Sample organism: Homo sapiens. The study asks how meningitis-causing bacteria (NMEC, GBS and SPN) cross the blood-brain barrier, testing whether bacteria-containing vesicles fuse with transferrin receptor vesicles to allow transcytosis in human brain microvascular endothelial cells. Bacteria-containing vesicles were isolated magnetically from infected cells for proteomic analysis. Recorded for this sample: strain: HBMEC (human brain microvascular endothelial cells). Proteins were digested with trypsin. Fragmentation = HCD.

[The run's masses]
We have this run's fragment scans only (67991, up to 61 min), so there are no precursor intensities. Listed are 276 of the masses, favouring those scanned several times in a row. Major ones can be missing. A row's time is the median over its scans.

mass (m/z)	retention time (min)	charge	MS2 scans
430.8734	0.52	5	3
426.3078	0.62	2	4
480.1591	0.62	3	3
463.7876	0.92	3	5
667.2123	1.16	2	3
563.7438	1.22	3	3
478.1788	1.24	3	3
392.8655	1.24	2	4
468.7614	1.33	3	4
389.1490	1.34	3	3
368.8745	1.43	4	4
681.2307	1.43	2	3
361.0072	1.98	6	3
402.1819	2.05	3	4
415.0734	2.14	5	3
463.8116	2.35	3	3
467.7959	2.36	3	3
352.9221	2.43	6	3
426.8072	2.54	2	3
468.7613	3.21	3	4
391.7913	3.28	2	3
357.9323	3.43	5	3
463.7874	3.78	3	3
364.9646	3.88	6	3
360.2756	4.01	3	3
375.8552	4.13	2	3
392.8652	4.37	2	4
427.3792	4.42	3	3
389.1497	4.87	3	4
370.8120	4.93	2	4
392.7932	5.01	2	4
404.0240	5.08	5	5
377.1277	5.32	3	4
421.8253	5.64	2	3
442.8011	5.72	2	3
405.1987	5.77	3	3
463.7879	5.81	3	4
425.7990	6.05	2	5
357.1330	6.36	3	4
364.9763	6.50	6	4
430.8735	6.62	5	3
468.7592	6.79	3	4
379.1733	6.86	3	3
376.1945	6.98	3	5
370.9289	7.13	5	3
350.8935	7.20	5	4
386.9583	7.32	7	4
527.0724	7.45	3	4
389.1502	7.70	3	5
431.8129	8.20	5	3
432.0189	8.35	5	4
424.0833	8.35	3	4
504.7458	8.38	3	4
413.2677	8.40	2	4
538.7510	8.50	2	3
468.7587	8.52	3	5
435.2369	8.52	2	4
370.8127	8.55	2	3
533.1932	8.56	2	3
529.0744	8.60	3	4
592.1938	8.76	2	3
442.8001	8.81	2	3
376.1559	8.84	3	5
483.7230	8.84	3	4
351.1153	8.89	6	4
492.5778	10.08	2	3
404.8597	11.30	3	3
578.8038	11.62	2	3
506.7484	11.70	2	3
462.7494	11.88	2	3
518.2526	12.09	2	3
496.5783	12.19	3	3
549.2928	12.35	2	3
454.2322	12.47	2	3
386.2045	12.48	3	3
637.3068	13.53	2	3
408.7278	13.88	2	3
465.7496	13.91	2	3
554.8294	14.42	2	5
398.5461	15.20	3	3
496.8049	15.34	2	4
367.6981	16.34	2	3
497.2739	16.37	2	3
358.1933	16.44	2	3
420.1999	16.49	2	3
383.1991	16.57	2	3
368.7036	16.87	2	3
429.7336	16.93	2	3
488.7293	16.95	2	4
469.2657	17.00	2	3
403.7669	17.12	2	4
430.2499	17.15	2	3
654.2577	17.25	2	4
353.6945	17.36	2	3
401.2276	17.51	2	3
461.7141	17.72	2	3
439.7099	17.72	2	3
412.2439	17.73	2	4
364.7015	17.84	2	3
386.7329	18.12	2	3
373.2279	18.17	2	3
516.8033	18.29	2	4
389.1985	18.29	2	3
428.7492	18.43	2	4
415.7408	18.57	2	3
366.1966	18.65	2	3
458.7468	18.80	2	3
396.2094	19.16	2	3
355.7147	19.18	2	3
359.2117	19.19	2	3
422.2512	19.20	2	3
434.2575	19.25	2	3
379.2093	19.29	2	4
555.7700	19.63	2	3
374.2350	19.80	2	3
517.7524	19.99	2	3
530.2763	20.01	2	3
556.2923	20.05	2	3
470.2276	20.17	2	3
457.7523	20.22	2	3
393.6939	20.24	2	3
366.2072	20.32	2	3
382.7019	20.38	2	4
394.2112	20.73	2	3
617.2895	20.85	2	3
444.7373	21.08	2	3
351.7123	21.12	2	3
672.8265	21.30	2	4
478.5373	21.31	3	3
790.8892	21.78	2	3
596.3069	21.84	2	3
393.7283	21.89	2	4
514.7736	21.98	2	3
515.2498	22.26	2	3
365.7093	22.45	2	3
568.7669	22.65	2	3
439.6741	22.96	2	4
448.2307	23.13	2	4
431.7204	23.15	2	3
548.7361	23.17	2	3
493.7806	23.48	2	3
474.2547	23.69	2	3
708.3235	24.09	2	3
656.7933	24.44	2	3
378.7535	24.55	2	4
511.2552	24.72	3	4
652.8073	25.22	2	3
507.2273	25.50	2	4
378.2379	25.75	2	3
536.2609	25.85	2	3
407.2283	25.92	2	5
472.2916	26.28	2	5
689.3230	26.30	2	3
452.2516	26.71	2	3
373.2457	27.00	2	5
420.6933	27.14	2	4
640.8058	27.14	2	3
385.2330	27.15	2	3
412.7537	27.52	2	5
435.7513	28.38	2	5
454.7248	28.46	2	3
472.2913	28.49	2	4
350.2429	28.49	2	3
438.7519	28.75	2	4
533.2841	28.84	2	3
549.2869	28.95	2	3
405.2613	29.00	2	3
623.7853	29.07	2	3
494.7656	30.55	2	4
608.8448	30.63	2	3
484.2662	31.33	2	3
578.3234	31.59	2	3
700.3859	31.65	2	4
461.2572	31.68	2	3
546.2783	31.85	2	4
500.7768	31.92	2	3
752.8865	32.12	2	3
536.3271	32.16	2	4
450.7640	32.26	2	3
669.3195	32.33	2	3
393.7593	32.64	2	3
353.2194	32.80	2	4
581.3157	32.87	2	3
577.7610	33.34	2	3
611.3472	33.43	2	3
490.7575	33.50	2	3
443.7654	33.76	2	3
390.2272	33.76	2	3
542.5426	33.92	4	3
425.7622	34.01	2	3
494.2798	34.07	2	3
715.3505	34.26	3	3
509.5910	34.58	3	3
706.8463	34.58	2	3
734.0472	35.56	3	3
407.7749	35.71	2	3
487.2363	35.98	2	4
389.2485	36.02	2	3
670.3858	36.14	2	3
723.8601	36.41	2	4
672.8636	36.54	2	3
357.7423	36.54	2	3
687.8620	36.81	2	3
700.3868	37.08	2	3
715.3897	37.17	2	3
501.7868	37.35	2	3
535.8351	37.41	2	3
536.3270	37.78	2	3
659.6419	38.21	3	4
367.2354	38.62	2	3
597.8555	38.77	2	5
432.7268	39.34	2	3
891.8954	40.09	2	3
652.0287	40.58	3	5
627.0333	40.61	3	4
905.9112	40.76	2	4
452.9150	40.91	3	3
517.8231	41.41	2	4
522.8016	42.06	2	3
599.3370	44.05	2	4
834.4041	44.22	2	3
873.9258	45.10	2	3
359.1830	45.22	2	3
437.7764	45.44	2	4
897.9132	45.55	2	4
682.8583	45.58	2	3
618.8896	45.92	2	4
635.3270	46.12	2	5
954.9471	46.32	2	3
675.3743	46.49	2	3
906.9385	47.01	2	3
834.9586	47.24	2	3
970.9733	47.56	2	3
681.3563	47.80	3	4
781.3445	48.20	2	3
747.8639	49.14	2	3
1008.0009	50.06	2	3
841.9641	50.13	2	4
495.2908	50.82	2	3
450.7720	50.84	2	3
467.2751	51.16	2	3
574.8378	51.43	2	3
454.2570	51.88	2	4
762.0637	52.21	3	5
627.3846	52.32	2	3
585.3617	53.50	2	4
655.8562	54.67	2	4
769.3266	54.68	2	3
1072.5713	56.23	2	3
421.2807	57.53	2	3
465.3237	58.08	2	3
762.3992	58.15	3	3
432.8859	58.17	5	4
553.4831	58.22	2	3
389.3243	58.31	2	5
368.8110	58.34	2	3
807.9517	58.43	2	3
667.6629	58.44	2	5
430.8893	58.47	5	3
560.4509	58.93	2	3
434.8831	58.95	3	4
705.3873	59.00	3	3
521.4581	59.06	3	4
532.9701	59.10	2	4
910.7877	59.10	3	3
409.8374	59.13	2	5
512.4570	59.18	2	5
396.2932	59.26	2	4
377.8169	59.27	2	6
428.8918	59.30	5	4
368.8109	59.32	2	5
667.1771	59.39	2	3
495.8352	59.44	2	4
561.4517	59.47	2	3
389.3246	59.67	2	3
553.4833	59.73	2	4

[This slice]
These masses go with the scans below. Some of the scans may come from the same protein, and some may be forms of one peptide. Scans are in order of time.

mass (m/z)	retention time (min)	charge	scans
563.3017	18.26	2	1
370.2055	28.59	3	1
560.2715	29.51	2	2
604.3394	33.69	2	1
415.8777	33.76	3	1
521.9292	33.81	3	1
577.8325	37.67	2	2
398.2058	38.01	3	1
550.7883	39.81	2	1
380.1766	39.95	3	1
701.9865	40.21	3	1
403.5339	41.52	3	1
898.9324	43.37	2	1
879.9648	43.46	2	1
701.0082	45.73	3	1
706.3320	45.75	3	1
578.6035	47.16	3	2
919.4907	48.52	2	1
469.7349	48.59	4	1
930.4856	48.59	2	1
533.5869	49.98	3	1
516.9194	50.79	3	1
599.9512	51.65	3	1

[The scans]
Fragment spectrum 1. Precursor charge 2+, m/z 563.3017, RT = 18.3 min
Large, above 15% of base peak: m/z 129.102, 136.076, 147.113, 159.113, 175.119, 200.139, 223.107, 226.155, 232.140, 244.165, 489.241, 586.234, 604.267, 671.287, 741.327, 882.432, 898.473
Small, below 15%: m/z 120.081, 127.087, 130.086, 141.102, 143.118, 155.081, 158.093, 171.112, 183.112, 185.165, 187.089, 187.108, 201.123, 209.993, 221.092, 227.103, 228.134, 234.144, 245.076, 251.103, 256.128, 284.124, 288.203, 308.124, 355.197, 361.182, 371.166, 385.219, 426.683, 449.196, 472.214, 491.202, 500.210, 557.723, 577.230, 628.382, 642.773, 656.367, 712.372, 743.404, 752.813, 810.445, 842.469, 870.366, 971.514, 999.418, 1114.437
Labelled peaks: 147.11 y1, 244.17 y2, 628.38 y5, 743.40 y6, 842.47 y7, 971.51 y8, 155.08 b2, 284.12 b3, 882.43 b8, 129.10 y1-H2O, 130.09 y1-NH3, 226.16 y2-H2O, 127.09 a2, 256.13 a3, 385.22 int. DIR
Suggested sequence: GPEVDIRDPK
Probability correct: 0.99
Source protein: Neuroblast differentiation-associated protein AHNAK (AHNAK, Q09666)
Probably co-isolated: VSYGIGDEEHDQEGR (3+, m/z 564.25): 175.12 y1, 187.11 b2, 232.14 y2, 361.18 y3, 489.24 y4, 604.27 y5, 741.33 y6, 870.37 y7, 999.42 y8, 1114.44 y9

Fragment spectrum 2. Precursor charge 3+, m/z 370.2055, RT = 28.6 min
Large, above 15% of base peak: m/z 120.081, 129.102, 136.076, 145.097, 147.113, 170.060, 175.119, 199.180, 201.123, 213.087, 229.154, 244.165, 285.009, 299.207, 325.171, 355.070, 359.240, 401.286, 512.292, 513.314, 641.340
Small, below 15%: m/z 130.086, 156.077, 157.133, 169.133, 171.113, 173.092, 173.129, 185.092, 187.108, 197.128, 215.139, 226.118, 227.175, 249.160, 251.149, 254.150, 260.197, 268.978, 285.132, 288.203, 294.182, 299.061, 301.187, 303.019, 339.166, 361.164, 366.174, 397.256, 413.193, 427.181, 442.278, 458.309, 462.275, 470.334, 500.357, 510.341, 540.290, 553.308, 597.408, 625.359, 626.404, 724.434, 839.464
Labelled peaks: 147.11 y1, 260.20 y2, 397.26 y3, 510.34 y4, 724.43 y6, 839.46 y7, 173.09 b2, 129.10 y1-H2O, 130.09 y1-NH3, 145.10 a2
Suggested sequence: TAPDVDLHLK
Probability correct: 0.90
Source protein: Neuroblast differentiation-associated protein AHNAK (AHNAK, Q09666)

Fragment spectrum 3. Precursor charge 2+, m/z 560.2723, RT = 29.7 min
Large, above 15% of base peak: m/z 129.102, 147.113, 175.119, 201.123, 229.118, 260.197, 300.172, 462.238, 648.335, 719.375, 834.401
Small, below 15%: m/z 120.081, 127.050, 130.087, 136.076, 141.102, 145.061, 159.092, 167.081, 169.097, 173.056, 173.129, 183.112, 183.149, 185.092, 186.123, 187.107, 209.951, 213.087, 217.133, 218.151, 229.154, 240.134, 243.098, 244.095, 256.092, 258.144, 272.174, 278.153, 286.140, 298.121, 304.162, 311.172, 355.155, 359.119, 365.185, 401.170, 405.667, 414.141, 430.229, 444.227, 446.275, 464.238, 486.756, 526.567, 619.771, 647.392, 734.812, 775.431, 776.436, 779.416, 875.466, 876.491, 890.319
Labelled peaks: 147.11 y1, 278.15 y2, 365.19 y3, 462.24 y4, 648.34 y6, 719.38 y7, 834.40 y8, 173.06 b2, 286.14 b3, 401.17 b4, 129.10 y1-H2O, 130.09 y1-NH3, 444.23 y4-H2O, 145.06 a2, 258.14 a3
Suggested sequence: GDLDASVPSMK
Probability correct: 0.99
Source protein: Neuroblast differentiation-associated protein AHNAK (AHNAK, Q09666)

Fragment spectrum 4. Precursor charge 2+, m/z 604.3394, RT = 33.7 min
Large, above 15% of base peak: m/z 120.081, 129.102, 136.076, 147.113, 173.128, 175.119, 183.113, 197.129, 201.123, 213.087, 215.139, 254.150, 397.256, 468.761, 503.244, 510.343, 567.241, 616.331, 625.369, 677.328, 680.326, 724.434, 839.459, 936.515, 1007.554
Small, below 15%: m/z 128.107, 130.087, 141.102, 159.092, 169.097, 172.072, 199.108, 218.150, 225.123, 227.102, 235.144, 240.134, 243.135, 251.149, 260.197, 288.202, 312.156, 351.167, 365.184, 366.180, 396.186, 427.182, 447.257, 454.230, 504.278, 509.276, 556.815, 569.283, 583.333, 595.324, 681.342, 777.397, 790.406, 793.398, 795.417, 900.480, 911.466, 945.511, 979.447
Against scan 2, the neutral mass is about 99.07 Da heavier. The peaks in common include scan 2's y1, y2, y3, y4, y6 and y7.
Labelled peaks: 147.11 y1, 260.20 y2, 397.26 y3, 510.34 y4, 625.37 y5, 724.43 y6, 839.46 y7, 936.52 y8, 468.76 y8++, 1007.55 y9, 504.28 y9++, 201.12 b2, 129.10 y1-H2O, 130.09 y1-NH3, 183.11 b2-H2O, 254.15 b3-H2O, 680.33 b7-H2O, 173.13 a2, 141.10 int. AP-CO, 169.10 int. AP, 213.09 int. PD, 251.15 int. LH, 312.16 int. PDV, 427.18 int. PDVD, 677.33 int. PDVDLH
Suggested sequence: VTAPDVDLHLK
Probability correct: 0.99
Source protein: Neuroblast differentiation-associated protein AHNAK (AHNAK, Q09666)

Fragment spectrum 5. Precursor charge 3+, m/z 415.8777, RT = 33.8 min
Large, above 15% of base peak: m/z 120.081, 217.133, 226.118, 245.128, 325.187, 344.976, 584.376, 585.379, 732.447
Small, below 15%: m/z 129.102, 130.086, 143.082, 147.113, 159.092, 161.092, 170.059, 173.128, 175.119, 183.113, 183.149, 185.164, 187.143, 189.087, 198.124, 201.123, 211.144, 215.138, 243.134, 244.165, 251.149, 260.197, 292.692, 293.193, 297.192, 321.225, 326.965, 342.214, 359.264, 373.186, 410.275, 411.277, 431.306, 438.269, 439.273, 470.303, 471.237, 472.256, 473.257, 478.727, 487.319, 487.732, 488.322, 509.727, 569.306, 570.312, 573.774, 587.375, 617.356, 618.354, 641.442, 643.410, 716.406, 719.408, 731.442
Labelled peaks: 147.11 y1, 260.20 y2, 487.73 y8++, 573.77 y10++, 201.12 b2, 129.10 y1-H2O, 130.09 y1-NH3, 478.73 y8-H2O++, 183.11 b2-H2O, 173.13 a2, 244.17 a3
Suggested sequence: VTAPDVDLHLK plus a calcium ion in place of two protons (+37.947 Da), site not determined
Probability correct: 0.40
Source protein: Neuroblast differentiation-associated protein AHNAK (AHNAK, Q09666), if the peptide is right

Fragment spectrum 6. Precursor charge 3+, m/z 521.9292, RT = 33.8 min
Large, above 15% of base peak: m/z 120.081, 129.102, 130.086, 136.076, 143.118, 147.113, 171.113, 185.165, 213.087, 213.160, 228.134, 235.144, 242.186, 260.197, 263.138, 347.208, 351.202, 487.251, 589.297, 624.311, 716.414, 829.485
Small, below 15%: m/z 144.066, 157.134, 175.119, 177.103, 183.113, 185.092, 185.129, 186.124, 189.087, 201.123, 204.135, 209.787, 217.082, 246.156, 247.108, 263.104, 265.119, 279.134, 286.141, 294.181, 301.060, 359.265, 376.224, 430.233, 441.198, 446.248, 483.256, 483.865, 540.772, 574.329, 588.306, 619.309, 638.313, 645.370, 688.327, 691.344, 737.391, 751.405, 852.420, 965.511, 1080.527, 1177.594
Labelled peaks: 147.11 y1, 204.14 y2, 430.23 y4, 487.25 y5, 624.31 y6, 737.39 y7, 852.42 y8, 965.51 y9, 483.26 y9++, 1080.53 y10, 540.77 y10++, 1177.59 y11, 589.30 y11++, 171.11 b2, 286.14 b3, 129.10 y1-H2O, 130.09 y1-NH3, 186.12 y2-H2O, 688.33 y13-H2O++, 143.12 a2, 441.20 int. PDID, 691.34 int. PDIDIH
Suggested sequence: GIDTPDIDIHGPEGK
Probability correct: 0.99
Source protein: Neuroblast differentiation-associated protein AHNAK (AHNAK, Q09666)

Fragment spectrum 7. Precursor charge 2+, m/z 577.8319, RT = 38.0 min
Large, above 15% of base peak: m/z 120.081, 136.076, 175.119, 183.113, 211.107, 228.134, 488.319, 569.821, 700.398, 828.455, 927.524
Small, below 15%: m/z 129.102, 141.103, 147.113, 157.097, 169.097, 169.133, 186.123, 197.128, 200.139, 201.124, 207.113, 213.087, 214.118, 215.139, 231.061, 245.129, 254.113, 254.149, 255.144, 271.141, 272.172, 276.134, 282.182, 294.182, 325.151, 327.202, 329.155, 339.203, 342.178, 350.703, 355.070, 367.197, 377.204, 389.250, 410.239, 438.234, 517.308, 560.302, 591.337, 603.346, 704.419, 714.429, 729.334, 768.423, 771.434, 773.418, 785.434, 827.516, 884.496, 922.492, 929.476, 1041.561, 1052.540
Labelled peaks: 175.12 y1, 389.25 y3, 488.32 y4, 603.35 y5, 700.40 y6, 350.70 y6++, 771.43 y7, 828.46 y8, 927.52 y9, 1041.56 y10, 228.13 b2, 327.20 b3, 211.11 b2-NH3, 367.20 b4-NH3, 438.23 b5-NH3, 200.14 a2, 129.10 int. VG-CO, 141.10 int. AP-CO, 157.10 int. VG, 169.10 int. AP, 183.11 int. VT-H2O, 186.12 int. NV-CO, 197.13 int. TL-H2O, 201.12 int. VT, 213.09 int. PD, 214.12 int. NV, 215.14 int. TL, 271.14 int. NVG, 342.18 int. NVGA
Suggested sequence: LNVGAPDVTLR
Probability correct: 0.99
Source protein: Neuroblast differentiation-associated protein AHNAK (AHNAK, Q09666)

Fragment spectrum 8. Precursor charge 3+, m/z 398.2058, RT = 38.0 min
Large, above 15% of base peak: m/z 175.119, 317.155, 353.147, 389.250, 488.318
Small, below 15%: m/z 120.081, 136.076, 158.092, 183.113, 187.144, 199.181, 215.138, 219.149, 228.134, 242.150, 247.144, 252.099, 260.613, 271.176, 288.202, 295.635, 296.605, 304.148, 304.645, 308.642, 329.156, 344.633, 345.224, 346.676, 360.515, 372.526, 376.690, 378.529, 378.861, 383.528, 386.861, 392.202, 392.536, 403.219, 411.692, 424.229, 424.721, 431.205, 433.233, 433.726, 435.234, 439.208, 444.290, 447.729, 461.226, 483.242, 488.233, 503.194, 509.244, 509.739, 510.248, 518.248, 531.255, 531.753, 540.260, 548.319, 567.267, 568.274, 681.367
Relative to scan 7, the neutral mass is about 37.95 Da heavier. Recurring here: that scan's b2, y1, y3 and y4.
Labelled peaks: 175.12 y1, 288.20 y2, 389.25 y3, 488.32 y4, 483.24 y9++, 540.26 y10++, 228.13 b2, 158.09 y1-NH3, 271.18 y2-NH3, 531.26 y10-H2O++, 392.20 p-H2O+++
Suggested sequence: LNVGAPDVTLR + a calcium ion in place of two protons (+37.947 Da) (site open)
Probability correct: 0.90
Source protein: Neuroblast differentiation-associated protein AHNAK (AHNAK, Q09666)

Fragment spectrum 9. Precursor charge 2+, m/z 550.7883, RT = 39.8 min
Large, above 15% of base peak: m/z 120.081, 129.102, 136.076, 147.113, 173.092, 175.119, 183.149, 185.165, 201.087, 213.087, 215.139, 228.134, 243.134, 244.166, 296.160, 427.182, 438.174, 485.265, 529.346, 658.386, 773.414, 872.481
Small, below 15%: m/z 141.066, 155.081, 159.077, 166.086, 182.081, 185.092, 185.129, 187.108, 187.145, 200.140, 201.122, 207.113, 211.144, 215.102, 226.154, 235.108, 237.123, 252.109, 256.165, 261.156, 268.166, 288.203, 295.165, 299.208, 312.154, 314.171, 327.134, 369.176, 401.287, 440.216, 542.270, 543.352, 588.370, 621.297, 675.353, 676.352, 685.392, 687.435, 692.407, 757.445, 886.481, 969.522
Labelled peaks: 147.11 y1, 244.17 y2, 543.35 y5, 658.39 y6, 757.45 y7, 872.48 y8, 969.52 y9, 485.27 y9++, 129.10 y1-H2O, 226.15 y2-H2O, 542.27 p-NH3++, 312.15 int. PDV, 427.18 int. PDVD
Suggested sequence: MPDVDISVPK
Probability correct: 0.99
Source protein: Neuroblast differentiation-associated protein AHNAK (AHNAK, Q09666)
Probably co-isolated: GGIVDEGALLR (2+, m/z 550.31): 175.12 y1, 228.13 b3, 288.20 y2, 401.29 y3, 529.35 y5, 773.41 y7

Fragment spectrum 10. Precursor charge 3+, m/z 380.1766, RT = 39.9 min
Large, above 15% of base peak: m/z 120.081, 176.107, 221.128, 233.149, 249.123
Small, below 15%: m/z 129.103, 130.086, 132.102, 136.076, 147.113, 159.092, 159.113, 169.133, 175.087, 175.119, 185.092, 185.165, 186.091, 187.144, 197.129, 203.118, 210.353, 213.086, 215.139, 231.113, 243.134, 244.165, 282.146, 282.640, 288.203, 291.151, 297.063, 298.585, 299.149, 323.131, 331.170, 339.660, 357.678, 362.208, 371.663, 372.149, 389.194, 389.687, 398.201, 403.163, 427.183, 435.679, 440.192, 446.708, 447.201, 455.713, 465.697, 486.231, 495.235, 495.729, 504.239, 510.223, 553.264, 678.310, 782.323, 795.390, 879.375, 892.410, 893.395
Labelled peaks: 147.11 y1, 244.17 y2, 795.39 y7, 398.20 y7++, 455.71 y8++, 504.24 y9++, 129.10 y1-H2O, 130.09 y1-NH3, 678.31 y6-H2O, 339.66 y6-H2O++, 389.19 y7-H2O++, 389.69 y7-NH3++, 892.41 y8-H2O, 893.40 y8-NH3, 446.71 y8-H2O++, 447.20 y8-NH3++, 495.24 y9-H2O++, 495.73 y9-NH3++
Suggested sequence: MPDVDISVPK plus a calcium ion in place of two protons (+37.947 Da), site not determined
Probability correct: 0.40
Source protein: Neuroblast differentiation-associated protein AHNAK (AHNAK, Q09666), if the peptide is right

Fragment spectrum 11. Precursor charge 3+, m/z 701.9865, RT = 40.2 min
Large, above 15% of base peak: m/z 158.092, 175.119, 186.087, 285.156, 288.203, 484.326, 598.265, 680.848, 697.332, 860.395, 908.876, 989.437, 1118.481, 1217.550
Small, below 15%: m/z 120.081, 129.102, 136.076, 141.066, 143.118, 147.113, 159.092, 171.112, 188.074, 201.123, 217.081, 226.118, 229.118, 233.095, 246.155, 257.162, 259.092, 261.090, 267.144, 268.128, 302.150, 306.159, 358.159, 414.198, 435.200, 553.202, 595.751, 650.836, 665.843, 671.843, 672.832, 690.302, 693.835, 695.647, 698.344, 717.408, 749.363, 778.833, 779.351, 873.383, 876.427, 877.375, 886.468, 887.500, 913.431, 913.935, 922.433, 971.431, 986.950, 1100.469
Labelled peaks: -
Suggested sequence: unidentified

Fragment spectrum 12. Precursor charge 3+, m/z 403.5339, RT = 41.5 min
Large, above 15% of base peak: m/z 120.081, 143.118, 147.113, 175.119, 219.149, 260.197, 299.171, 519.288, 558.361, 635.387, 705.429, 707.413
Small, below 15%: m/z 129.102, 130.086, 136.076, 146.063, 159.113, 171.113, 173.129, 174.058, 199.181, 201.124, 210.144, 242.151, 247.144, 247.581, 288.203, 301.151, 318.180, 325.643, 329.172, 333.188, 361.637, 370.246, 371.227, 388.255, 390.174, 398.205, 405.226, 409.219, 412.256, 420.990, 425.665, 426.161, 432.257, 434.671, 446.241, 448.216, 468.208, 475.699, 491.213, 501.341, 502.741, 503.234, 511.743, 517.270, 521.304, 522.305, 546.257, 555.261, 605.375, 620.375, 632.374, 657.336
Labelled peaks: 147.11 y1, 260.20 y2, 511.74 y9++, 555.26 y10++, 129.10 y1-H2O, 130.09 y1-NH3, 502.74 y9-H2O++, 503.23 y9-NH3++, 546.26 y10-H2O++, 159.11 a2
Suggested sequence: VSGPDLDLNLK with a calcium ion in place of two protons (+37.947 Da) (unlocalised)
Probability correct: 0.40
Source protein: Neuroblast differentiation-associated protein AHNAK (AHNAK, Q09666), if the peptide is right

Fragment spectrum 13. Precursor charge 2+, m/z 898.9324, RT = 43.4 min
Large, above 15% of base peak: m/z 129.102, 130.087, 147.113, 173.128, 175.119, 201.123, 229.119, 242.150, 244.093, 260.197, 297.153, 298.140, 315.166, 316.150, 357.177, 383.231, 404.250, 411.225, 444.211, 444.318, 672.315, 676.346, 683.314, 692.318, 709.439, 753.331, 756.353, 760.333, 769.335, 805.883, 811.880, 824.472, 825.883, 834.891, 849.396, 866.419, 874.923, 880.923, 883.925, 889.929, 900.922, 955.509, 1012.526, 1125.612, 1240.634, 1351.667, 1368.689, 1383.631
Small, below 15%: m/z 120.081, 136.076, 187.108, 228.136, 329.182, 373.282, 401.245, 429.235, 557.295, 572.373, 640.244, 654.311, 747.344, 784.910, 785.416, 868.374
Labelled peaks: 147.11 y1, 260.20 y2, 404.25 y4, 1383.63 y13, 692.32 y13++, 756.35 y15++, 805.88 y16++, 849.40 y17++, 187.11 b2, 129.10 y1-H2O, 130.09 y1-NH3, 683.31 y13-H2O++, 747.34 y15-H2O++, 889.93 p-H2O++, 228.14 int. VGA, 315.17 int. SVGA
Suggested sequence: VSVGAPDLSLEASEGSIK with a calcium ion in place of two protons (+37.947 Da) (unlocalised)
Probability correct: 0.40
Source protein: Neuroblast differentiation-associated protein AHNAK (AHNAK, Q09666), if the peptide is right

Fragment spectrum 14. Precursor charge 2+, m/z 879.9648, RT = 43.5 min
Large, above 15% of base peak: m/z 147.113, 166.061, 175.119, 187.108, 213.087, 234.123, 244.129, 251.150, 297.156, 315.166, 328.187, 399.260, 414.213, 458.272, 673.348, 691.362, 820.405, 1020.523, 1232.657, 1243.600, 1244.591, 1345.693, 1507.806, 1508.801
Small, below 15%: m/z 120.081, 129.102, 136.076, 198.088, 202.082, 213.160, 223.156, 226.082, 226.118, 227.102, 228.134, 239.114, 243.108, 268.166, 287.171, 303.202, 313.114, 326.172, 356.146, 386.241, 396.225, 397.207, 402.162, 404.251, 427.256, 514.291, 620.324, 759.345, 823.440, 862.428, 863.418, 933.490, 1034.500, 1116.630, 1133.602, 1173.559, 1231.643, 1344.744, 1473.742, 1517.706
Labelled peaks: 147.11 y1, 404.25 y4, 620.32 y6, 691.36 y7, 820.41 y8, 933.49 y9, 1020.52 y10, 1133.60 y11, 1345.69 y13, 673.35 y13++, 1473.74 y15, 187.11 b2, 129.10 y1-H2O, 386.24 y4-H2O, 268.17 b3-H2O, 396.23 b5-H2O, 226.12 int. GAP, 228.13 int. VGA, 244.13 int. SVG, 315.17 int. SVGA, 326.17 int. PDL, 397.21 int. APDL
Suggested sequence: VSVGAPDLSLEASEGSIK
Probability correct: 0.99
Source protein: Neuroblast differentiation-associated protein AHNAK (AHNAK, Q09666)

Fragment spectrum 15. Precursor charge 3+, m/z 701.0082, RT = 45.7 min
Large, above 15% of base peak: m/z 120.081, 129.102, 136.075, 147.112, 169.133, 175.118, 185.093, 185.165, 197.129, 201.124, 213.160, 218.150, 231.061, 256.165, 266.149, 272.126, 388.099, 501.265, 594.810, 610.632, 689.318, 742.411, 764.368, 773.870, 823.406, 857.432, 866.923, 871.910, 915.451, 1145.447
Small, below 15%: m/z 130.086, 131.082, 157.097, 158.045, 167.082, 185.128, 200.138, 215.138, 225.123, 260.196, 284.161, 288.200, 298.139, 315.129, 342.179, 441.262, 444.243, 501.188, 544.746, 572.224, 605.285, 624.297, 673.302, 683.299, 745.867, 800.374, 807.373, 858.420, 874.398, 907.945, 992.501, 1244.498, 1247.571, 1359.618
Labelled peaks: 147.11 y1, 218.15 y2, 444.24 y4, 501.27 y5, 742.41 y7, 857.43 y8, 1247.57 y12, 624.30 y12++, 773.87 y15++, 823.41 y16++, 866.92 y17++, 915.45 y18++, 610.63 y18+++, 272.13 b3, 1359.62 b14, 129.10 y1-H2O, 130.09 y1-NH3, 200.14 y2-H2O, 201.12 y2-NH3, 858.42 y17-NH3++, 266.15 int. VPS-H2O, 284.16 int. VPS, 298.14 int. PEA
Suggested sequence: GDVPSVGLEGPDVDLQGPEAK + a sodium ion in place of a proton (+21.982 Da) (site open)
Probability correct: 0.90
Source protein: Neuroblast differentiation-associated protein AHNAK (AHNAK, Q09666)

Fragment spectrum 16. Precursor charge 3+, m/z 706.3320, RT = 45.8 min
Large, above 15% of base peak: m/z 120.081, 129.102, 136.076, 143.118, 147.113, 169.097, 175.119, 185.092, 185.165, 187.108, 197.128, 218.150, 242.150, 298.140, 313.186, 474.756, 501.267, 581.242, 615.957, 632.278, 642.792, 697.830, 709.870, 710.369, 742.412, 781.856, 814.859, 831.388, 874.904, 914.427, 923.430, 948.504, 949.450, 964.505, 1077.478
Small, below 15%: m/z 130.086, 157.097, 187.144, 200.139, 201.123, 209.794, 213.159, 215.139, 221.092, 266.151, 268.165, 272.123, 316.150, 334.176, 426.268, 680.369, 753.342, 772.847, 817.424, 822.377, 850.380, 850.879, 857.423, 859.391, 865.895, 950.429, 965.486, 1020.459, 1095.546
Relative to scan 15, the neutral mass is about 15.97 Da heavier. Recurring here: scan 15's b3, y1, y2, y5, y7 and y8. Moved by the same mass, divided by the ion's charge: that scan's y12++ to 632.28, y15++ to 781.86, y16++ to 831.39, y17++ to 874.90, y18++ to 923.43.
Labelled peaks: 147.11 y1, 218.15 y2, 501.27 y5, 742.41 y7, 857.42 y8, 632.28 y12++, 753.34 y14++, 781.86 y15++, 831.39 y16++, 874.90 y17++, 923.43 y18++, 615.96 y18+++, 272.12 b3, 129.10 y1-H2O, 130.09 y1-NH3, 200.14 y2-H2O, 201.12 y2-NH3, 772.85 y15-H2O++, 822.38 y16-H2O++, 865.90 y17-H2O++, 914.43 y18-H2O++, 298.14 int. PEA
Suggested sequence: GDVPSVGLEGPDVDLQGPEAK + a potassium ion in place of a proton (+37.956 Da) (site open)
Probability correct: 0.90
Source protein: Neuroblast differentiation-associated protein AHNAK (AHNAK, Q09666)

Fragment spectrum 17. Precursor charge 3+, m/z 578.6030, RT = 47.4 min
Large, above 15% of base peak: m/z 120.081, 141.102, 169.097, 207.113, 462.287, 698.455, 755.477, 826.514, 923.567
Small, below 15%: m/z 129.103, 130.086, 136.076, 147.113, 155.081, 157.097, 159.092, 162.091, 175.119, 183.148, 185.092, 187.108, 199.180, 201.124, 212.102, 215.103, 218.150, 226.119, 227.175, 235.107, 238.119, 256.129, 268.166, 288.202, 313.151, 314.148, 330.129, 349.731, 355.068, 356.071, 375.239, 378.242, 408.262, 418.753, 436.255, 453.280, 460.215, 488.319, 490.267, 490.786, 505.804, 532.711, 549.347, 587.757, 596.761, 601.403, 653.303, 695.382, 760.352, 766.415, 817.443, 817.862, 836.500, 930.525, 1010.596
Labelled peaks: 147.11 y1, 218.15 y2, 596.76 y11++, 653.30 y12++, 760.35 y14++, 817.86 y15++, 215.10 b2, 129.10 y1-H2O, 130.09 y1-NH3, 201.12 y2-NH3, 587.76 y11-H2O++, 187.11 a2
Suggested sequence: VDVDIPDVNIEGPDAK with a calcium ion in place of two protons (+37.947 Da); the site is not settled
Probability correct: 0.40
Source protein: Neuroblast differentiation-associated protein AHNAK (AHNAK, Q09666), if the peptide is right

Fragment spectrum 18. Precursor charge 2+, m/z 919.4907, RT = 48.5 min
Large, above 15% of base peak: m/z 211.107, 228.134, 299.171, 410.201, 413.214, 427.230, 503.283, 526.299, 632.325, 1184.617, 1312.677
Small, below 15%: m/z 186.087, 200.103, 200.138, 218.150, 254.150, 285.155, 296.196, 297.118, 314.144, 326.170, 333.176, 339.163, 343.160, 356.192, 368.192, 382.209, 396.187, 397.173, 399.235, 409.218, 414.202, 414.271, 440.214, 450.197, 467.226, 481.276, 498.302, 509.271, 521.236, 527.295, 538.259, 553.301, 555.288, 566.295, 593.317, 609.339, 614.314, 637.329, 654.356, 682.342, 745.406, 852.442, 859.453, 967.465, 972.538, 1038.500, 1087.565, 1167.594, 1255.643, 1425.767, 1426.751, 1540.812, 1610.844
Labelled peaks: 218.15 y2, 333.18 y3, 503.28 y5, 632.33 y6, 745.41 y7, 859.45 y8, 972.54 y9, 1087.57 y10, 1184.62 y11, 1255.64 y12, 1312.68 y13, 1425.77 y14, 1610.84 y16, 228.13 b2, 299.17 b3, 413.21 b4, 526.30 b5, 654.36 b7, 614.31 y6-H2O, 1167.59 y11-NH3, 211.11 b2-NH3, 396.19 b4-NH3, 509.27 b5-NH3, 566.30 b6-NH3, 637.33 b7-NH3, 200.14 a2, 498.30 a5, 186.09 int. AN, 200.10 int. QA, 285.16 int. NLG, 314.14 int. QAN, 326.17 int. PDI, 343.16 int. DIN, 356.19 int. ANLG, 427.23 int. QANL, 440.21 int. PDIN, 553.30 int. PDINI, 682.34 int. PDINIE
Suggested sequence: VQANLGAPDINIEGLDAK
Probability correct: 0.99
Source protein: Neuroblast differentiation-associated protein AHNAK (AHNAK, Q09666)

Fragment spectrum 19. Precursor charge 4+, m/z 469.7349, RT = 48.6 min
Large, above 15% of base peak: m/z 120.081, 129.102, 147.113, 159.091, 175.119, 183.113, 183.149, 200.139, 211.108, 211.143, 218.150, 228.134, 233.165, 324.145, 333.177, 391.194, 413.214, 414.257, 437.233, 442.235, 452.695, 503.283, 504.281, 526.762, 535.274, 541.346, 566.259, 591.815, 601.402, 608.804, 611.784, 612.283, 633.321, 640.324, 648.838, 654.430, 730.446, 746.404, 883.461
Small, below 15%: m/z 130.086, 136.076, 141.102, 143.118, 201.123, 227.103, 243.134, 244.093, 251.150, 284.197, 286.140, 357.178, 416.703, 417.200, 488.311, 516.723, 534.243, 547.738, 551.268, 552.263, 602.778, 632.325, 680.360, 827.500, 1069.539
Labelled peaks: 147.11 y1, 218.15 y2, 333.18 y3, 503.28 y5, 632.33 y6, 611.78 y11++, 228.13 b2, 413.21 b4, 129.10 y1-H2O, 130.09 y1-NH3, 201.12 y2-NH3, 602.78 y11-H2O++, 211.11 b2-NH3, 200.14 a2, 612.28 y11++ iso1
Suggested sequence: VQANLGAPDINIEGLDAK and a calcium ion in place of two protons (+37.947 Da), position not fixed by the fragments
Probability correct: 0.40
Source protein: Neuroblast differentiation-associated protein AHNAK (AHNAK, Q09666), if the peptide is right

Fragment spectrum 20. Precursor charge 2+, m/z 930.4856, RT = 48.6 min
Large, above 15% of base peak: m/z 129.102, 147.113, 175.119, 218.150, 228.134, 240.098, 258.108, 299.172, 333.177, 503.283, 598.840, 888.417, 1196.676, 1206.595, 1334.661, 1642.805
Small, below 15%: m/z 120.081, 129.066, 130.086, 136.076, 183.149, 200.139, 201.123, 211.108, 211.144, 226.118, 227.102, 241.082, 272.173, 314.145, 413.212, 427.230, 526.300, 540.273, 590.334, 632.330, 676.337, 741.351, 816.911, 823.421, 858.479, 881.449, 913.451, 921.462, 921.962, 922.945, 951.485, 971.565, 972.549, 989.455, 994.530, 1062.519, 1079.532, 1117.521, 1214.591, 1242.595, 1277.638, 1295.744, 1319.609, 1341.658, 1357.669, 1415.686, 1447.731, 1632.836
Relative to scan 18, the neutral mass is about 21.99 Da heavier. Recurring here: scan 18's b3, b4, b5, y2, y3, y5, y6 and y9. Moved by the same mass: that scan's y11 to 1206.60, y12 to 1277.64, y13 to 1334.66, y14 to 1447.73, y16 to 1632.84.
Labelled peaks: 147.11 y1, 218.15 y2, 333.18 y3, 503.28 y5, 632.33 y6, 972.55 y9, 1206.60 y11, 1277.64 y12, 1334.66 y13, 1447.73 y14, 1632.84 y16, 816.91 y16++, 228.13 b2, 299.17 b3, 413.21 b4, 526.30 b5, 888.42 b9, 1357.67 b13, 1642.81 b16, 129.10 y1-H2O, 130.09 y1-NH3, 201.12 y2-NH3, 211.11 b2-NH3, 200.14 a2, 921.46 p-H2O++, 921.96 p-NH3++, 129.07 int. GA, 226.12 int. GAP, 314.15 int. QAN, 427.23 int. QANL
Suggested sequence: VQANLGAPDINIEGLDAK, carrying a sodium ion in place of a proton (+21.982 Da) at an undetermined site
Probability correct: 0.90
Source protein: Neuroblast differentiation-associated protein AHNAK (AHNAK, Q09666)

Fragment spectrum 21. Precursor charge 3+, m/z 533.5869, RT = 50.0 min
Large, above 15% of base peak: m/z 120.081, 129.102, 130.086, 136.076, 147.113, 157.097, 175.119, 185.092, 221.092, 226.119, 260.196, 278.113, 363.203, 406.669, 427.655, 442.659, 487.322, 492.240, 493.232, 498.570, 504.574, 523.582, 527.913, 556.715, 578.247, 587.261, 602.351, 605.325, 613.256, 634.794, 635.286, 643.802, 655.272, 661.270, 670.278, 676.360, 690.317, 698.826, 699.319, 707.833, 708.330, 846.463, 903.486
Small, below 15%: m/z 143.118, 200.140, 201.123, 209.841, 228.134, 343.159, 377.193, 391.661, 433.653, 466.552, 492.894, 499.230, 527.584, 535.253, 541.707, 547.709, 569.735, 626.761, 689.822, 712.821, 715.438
Labelled peaks: 147.11 y1, 260.20 y2, 487.32 y4, 602.35 y5, 715.44 y6, 587.26 y10++, 643.80 y11++, 707.83 y12++, 504.57 y13+++, 185.09 b2, 129.10 y1-H2O, 130.09 y1-NH3, 578.25 y10-H2O++, 634.79 y11-H2O++, 635.29 y11-NH3++, 698.83 y12-H2O++, 699.32 y12-NH3++, 157.10 a2, 527.58 p-H2O+++, 527.91 p-NH3+++, 343.16 int. DLN, 708.33 y12++ iso1
Suggested sequence: SPQISMSDIDLNLK with a calcium ion in place of two protons (+37.947 Da); the site is not settled
Probability correct: 0.90
Source protein: Neuroblast differentiation-associated protein AHNAK (AHNAK, Q09666)

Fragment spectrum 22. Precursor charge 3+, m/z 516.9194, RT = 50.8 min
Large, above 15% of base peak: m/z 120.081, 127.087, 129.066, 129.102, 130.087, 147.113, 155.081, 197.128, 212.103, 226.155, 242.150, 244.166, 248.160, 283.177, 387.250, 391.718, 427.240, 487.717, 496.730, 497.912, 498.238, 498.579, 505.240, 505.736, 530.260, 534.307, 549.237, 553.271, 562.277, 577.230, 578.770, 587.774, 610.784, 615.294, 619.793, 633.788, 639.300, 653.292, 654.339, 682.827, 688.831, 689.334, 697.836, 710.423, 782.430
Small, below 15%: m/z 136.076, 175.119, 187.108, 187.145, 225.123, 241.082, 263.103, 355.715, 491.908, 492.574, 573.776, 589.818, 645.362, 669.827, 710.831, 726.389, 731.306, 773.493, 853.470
Labelled peaks: 147.11 y1, 244.17 y2, 619.79 y11++, 697.84 y13++, 497.91 y14+++, 155.08 b2, 212.10 b3, 577.23 b6, 129.10 y1-H2O, 130.09 y1-NH3, 226.16 y2-H2O, 610.78 y11-H2O++, 688.83 y13-H2O++, 127.09 a2, 549.24 a6, 689.33 y13-H2O++ iso1
Suggested sequence: GPGVDLPSVNLSMPK with a calcium ion in place of two protons (+37.947 Da) (unlocalised)
Probability correct: 0.40
Source protein: Neuroblast differentiation-associated protein AHNAK (AHNAK, Q09666), if the peptide is right

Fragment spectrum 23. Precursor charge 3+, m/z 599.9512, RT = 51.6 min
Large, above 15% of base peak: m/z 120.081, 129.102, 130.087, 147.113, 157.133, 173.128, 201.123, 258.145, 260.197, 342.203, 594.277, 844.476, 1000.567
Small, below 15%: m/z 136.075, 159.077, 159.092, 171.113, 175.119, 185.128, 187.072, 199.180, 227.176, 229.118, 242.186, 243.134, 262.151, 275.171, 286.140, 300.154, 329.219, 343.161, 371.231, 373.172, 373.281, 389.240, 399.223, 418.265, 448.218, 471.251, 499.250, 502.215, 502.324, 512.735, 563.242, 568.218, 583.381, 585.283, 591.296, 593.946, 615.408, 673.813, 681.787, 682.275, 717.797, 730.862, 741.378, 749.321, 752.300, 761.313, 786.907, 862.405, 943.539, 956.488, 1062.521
Labelled peaks: 147.11 y1, 260.20 y2, 418.27 y4, 512.74 y10++, 129.10 y1-H2O, 130.09 y1-NH3, 242.19 y2-H2O, 329.22 y3-H2O, 201.12 y4-NH3++, 258.15 y5-H2O++, 593.95 p-H2O+++, 594.28 p-NH3+++, 300.15 int. IDA, 343.16 int. DLN, 120.08 imm(F)
Suggested sequence: QGFDLNVPGGEIDASLK with a calcium ion in place of two protons (+37.947 Da); the site is not settled
Probability correct: 0.40
Source protein: Neuroblast differentiation-associated protein AHNAK (AHNAK, Q09666), if the peptide is right

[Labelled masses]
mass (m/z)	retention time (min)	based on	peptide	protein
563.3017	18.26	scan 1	GPEVDIRDPK	AHNAK
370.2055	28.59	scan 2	TAPDVDLHLK	AHNAK
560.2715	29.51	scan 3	GDLDASVPSMK	AHNAK
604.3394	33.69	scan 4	VTAPDVDLHLK	AHNAK
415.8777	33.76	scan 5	VTAPDVDLHLK plus a calcium ion in place of two protons (+37.947 Da), site not determined (only a guess)	AHNAK, if the peptide is right
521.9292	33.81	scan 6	GIDTPDIDIHGPEGK	AHNAK
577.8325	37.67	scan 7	LNVGAPDVTLR	AHNAK
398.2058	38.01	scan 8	LNVGAPDVTLR and a calcium ion in place of two protons (+37.947 Da), position not fixed by the fragments	AHNAK
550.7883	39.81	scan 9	MPDVDISVPK	AHNAK
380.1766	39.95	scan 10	MPDVDISVPK and a calcium ion in place of two protons (+37.947 Da), position not fixed by the fragments (only a guess)	AHNAK, if the peptide is right
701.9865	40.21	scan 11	unknown	-
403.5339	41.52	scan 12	VSGPDLDLNLK, carrying a calcium ion in place of two protons (+37.947 Da) at an undetermined site (only a guess)	AHNAK, if the peptide is right
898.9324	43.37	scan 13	VSVGAPDLSLEASEGSIK with a calcium ion in place of two protons (+37.947 Da) (unlocalised) (only a guess)	AHNAK, if the peptide is right
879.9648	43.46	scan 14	VSVGAPDLSLEASEGSIK	AHNAK
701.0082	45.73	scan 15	GDVPSVGLEGPDVDLQGPEAK with a sodium ion in place of a proton (+21.982 Da); the site is not settled	AHNAK
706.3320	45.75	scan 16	GDVPSVGLEGPDVDLQGPEAK + a potassium ion in place of a proton (+37.956 Da) (site open)	AHNAK
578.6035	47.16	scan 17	VDVDIPDVNIEGPDAK with a calcium ion in place of two protons (+37.947 Da); the site is not settled (only a guess)	AHNAK, if the peptide is right
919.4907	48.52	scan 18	VQANLGAPDINIEGLDAK	AHNAK
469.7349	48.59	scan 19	VQANLGAPDINIEGLDAK, carrying a calcium ion in place of two protons (+37.947 Da) at an undetermined site (only a guess)	AHNAK, if the peptide is right
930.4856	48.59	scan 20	VQANLGAPDINIEGLDAK and a sodium ion in place of a proton (+21.982 Da), position not fixed by the fragments	AHNAK
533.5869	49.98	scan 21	SPQISMSDIDLNLK with a calcium ion in place of two protons (+37.947 Da) (unlocalised)	AHNAK
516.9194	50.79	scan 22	GPGVDLPSVNLSMPK and a calcium ion in place of two protons (+37.947 Da), position not fixed by the fragments (only a guess)	AHNAK, if the peptide is right
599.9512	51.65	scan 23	QGFDLNVPGGEIDASLK with a calcium ion in place of two protons (+37.947 Da); the site is not settled (only a guess)	AHNAK, if the peptide is right

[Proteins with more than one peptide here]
- Scans 1, 2, 3, 4, 6, 7, 8, 9, 14, 15, 16, 18, 20 and 21: 11 peptides of Neuroblast differentiation-associated protein AHNAK (AHNAK, Q09666). These scans cover residues 4516-4529, 4561-4575, 4624-4633, 4916-4926, 5145-5154, 5164-5181, 5210-5230, 5313-5323, 5356-5366 and 5385-5402 of its 5890 residues. Scans 5, 10, 12, 13, 17, 19, 22 and 23 may belong here too.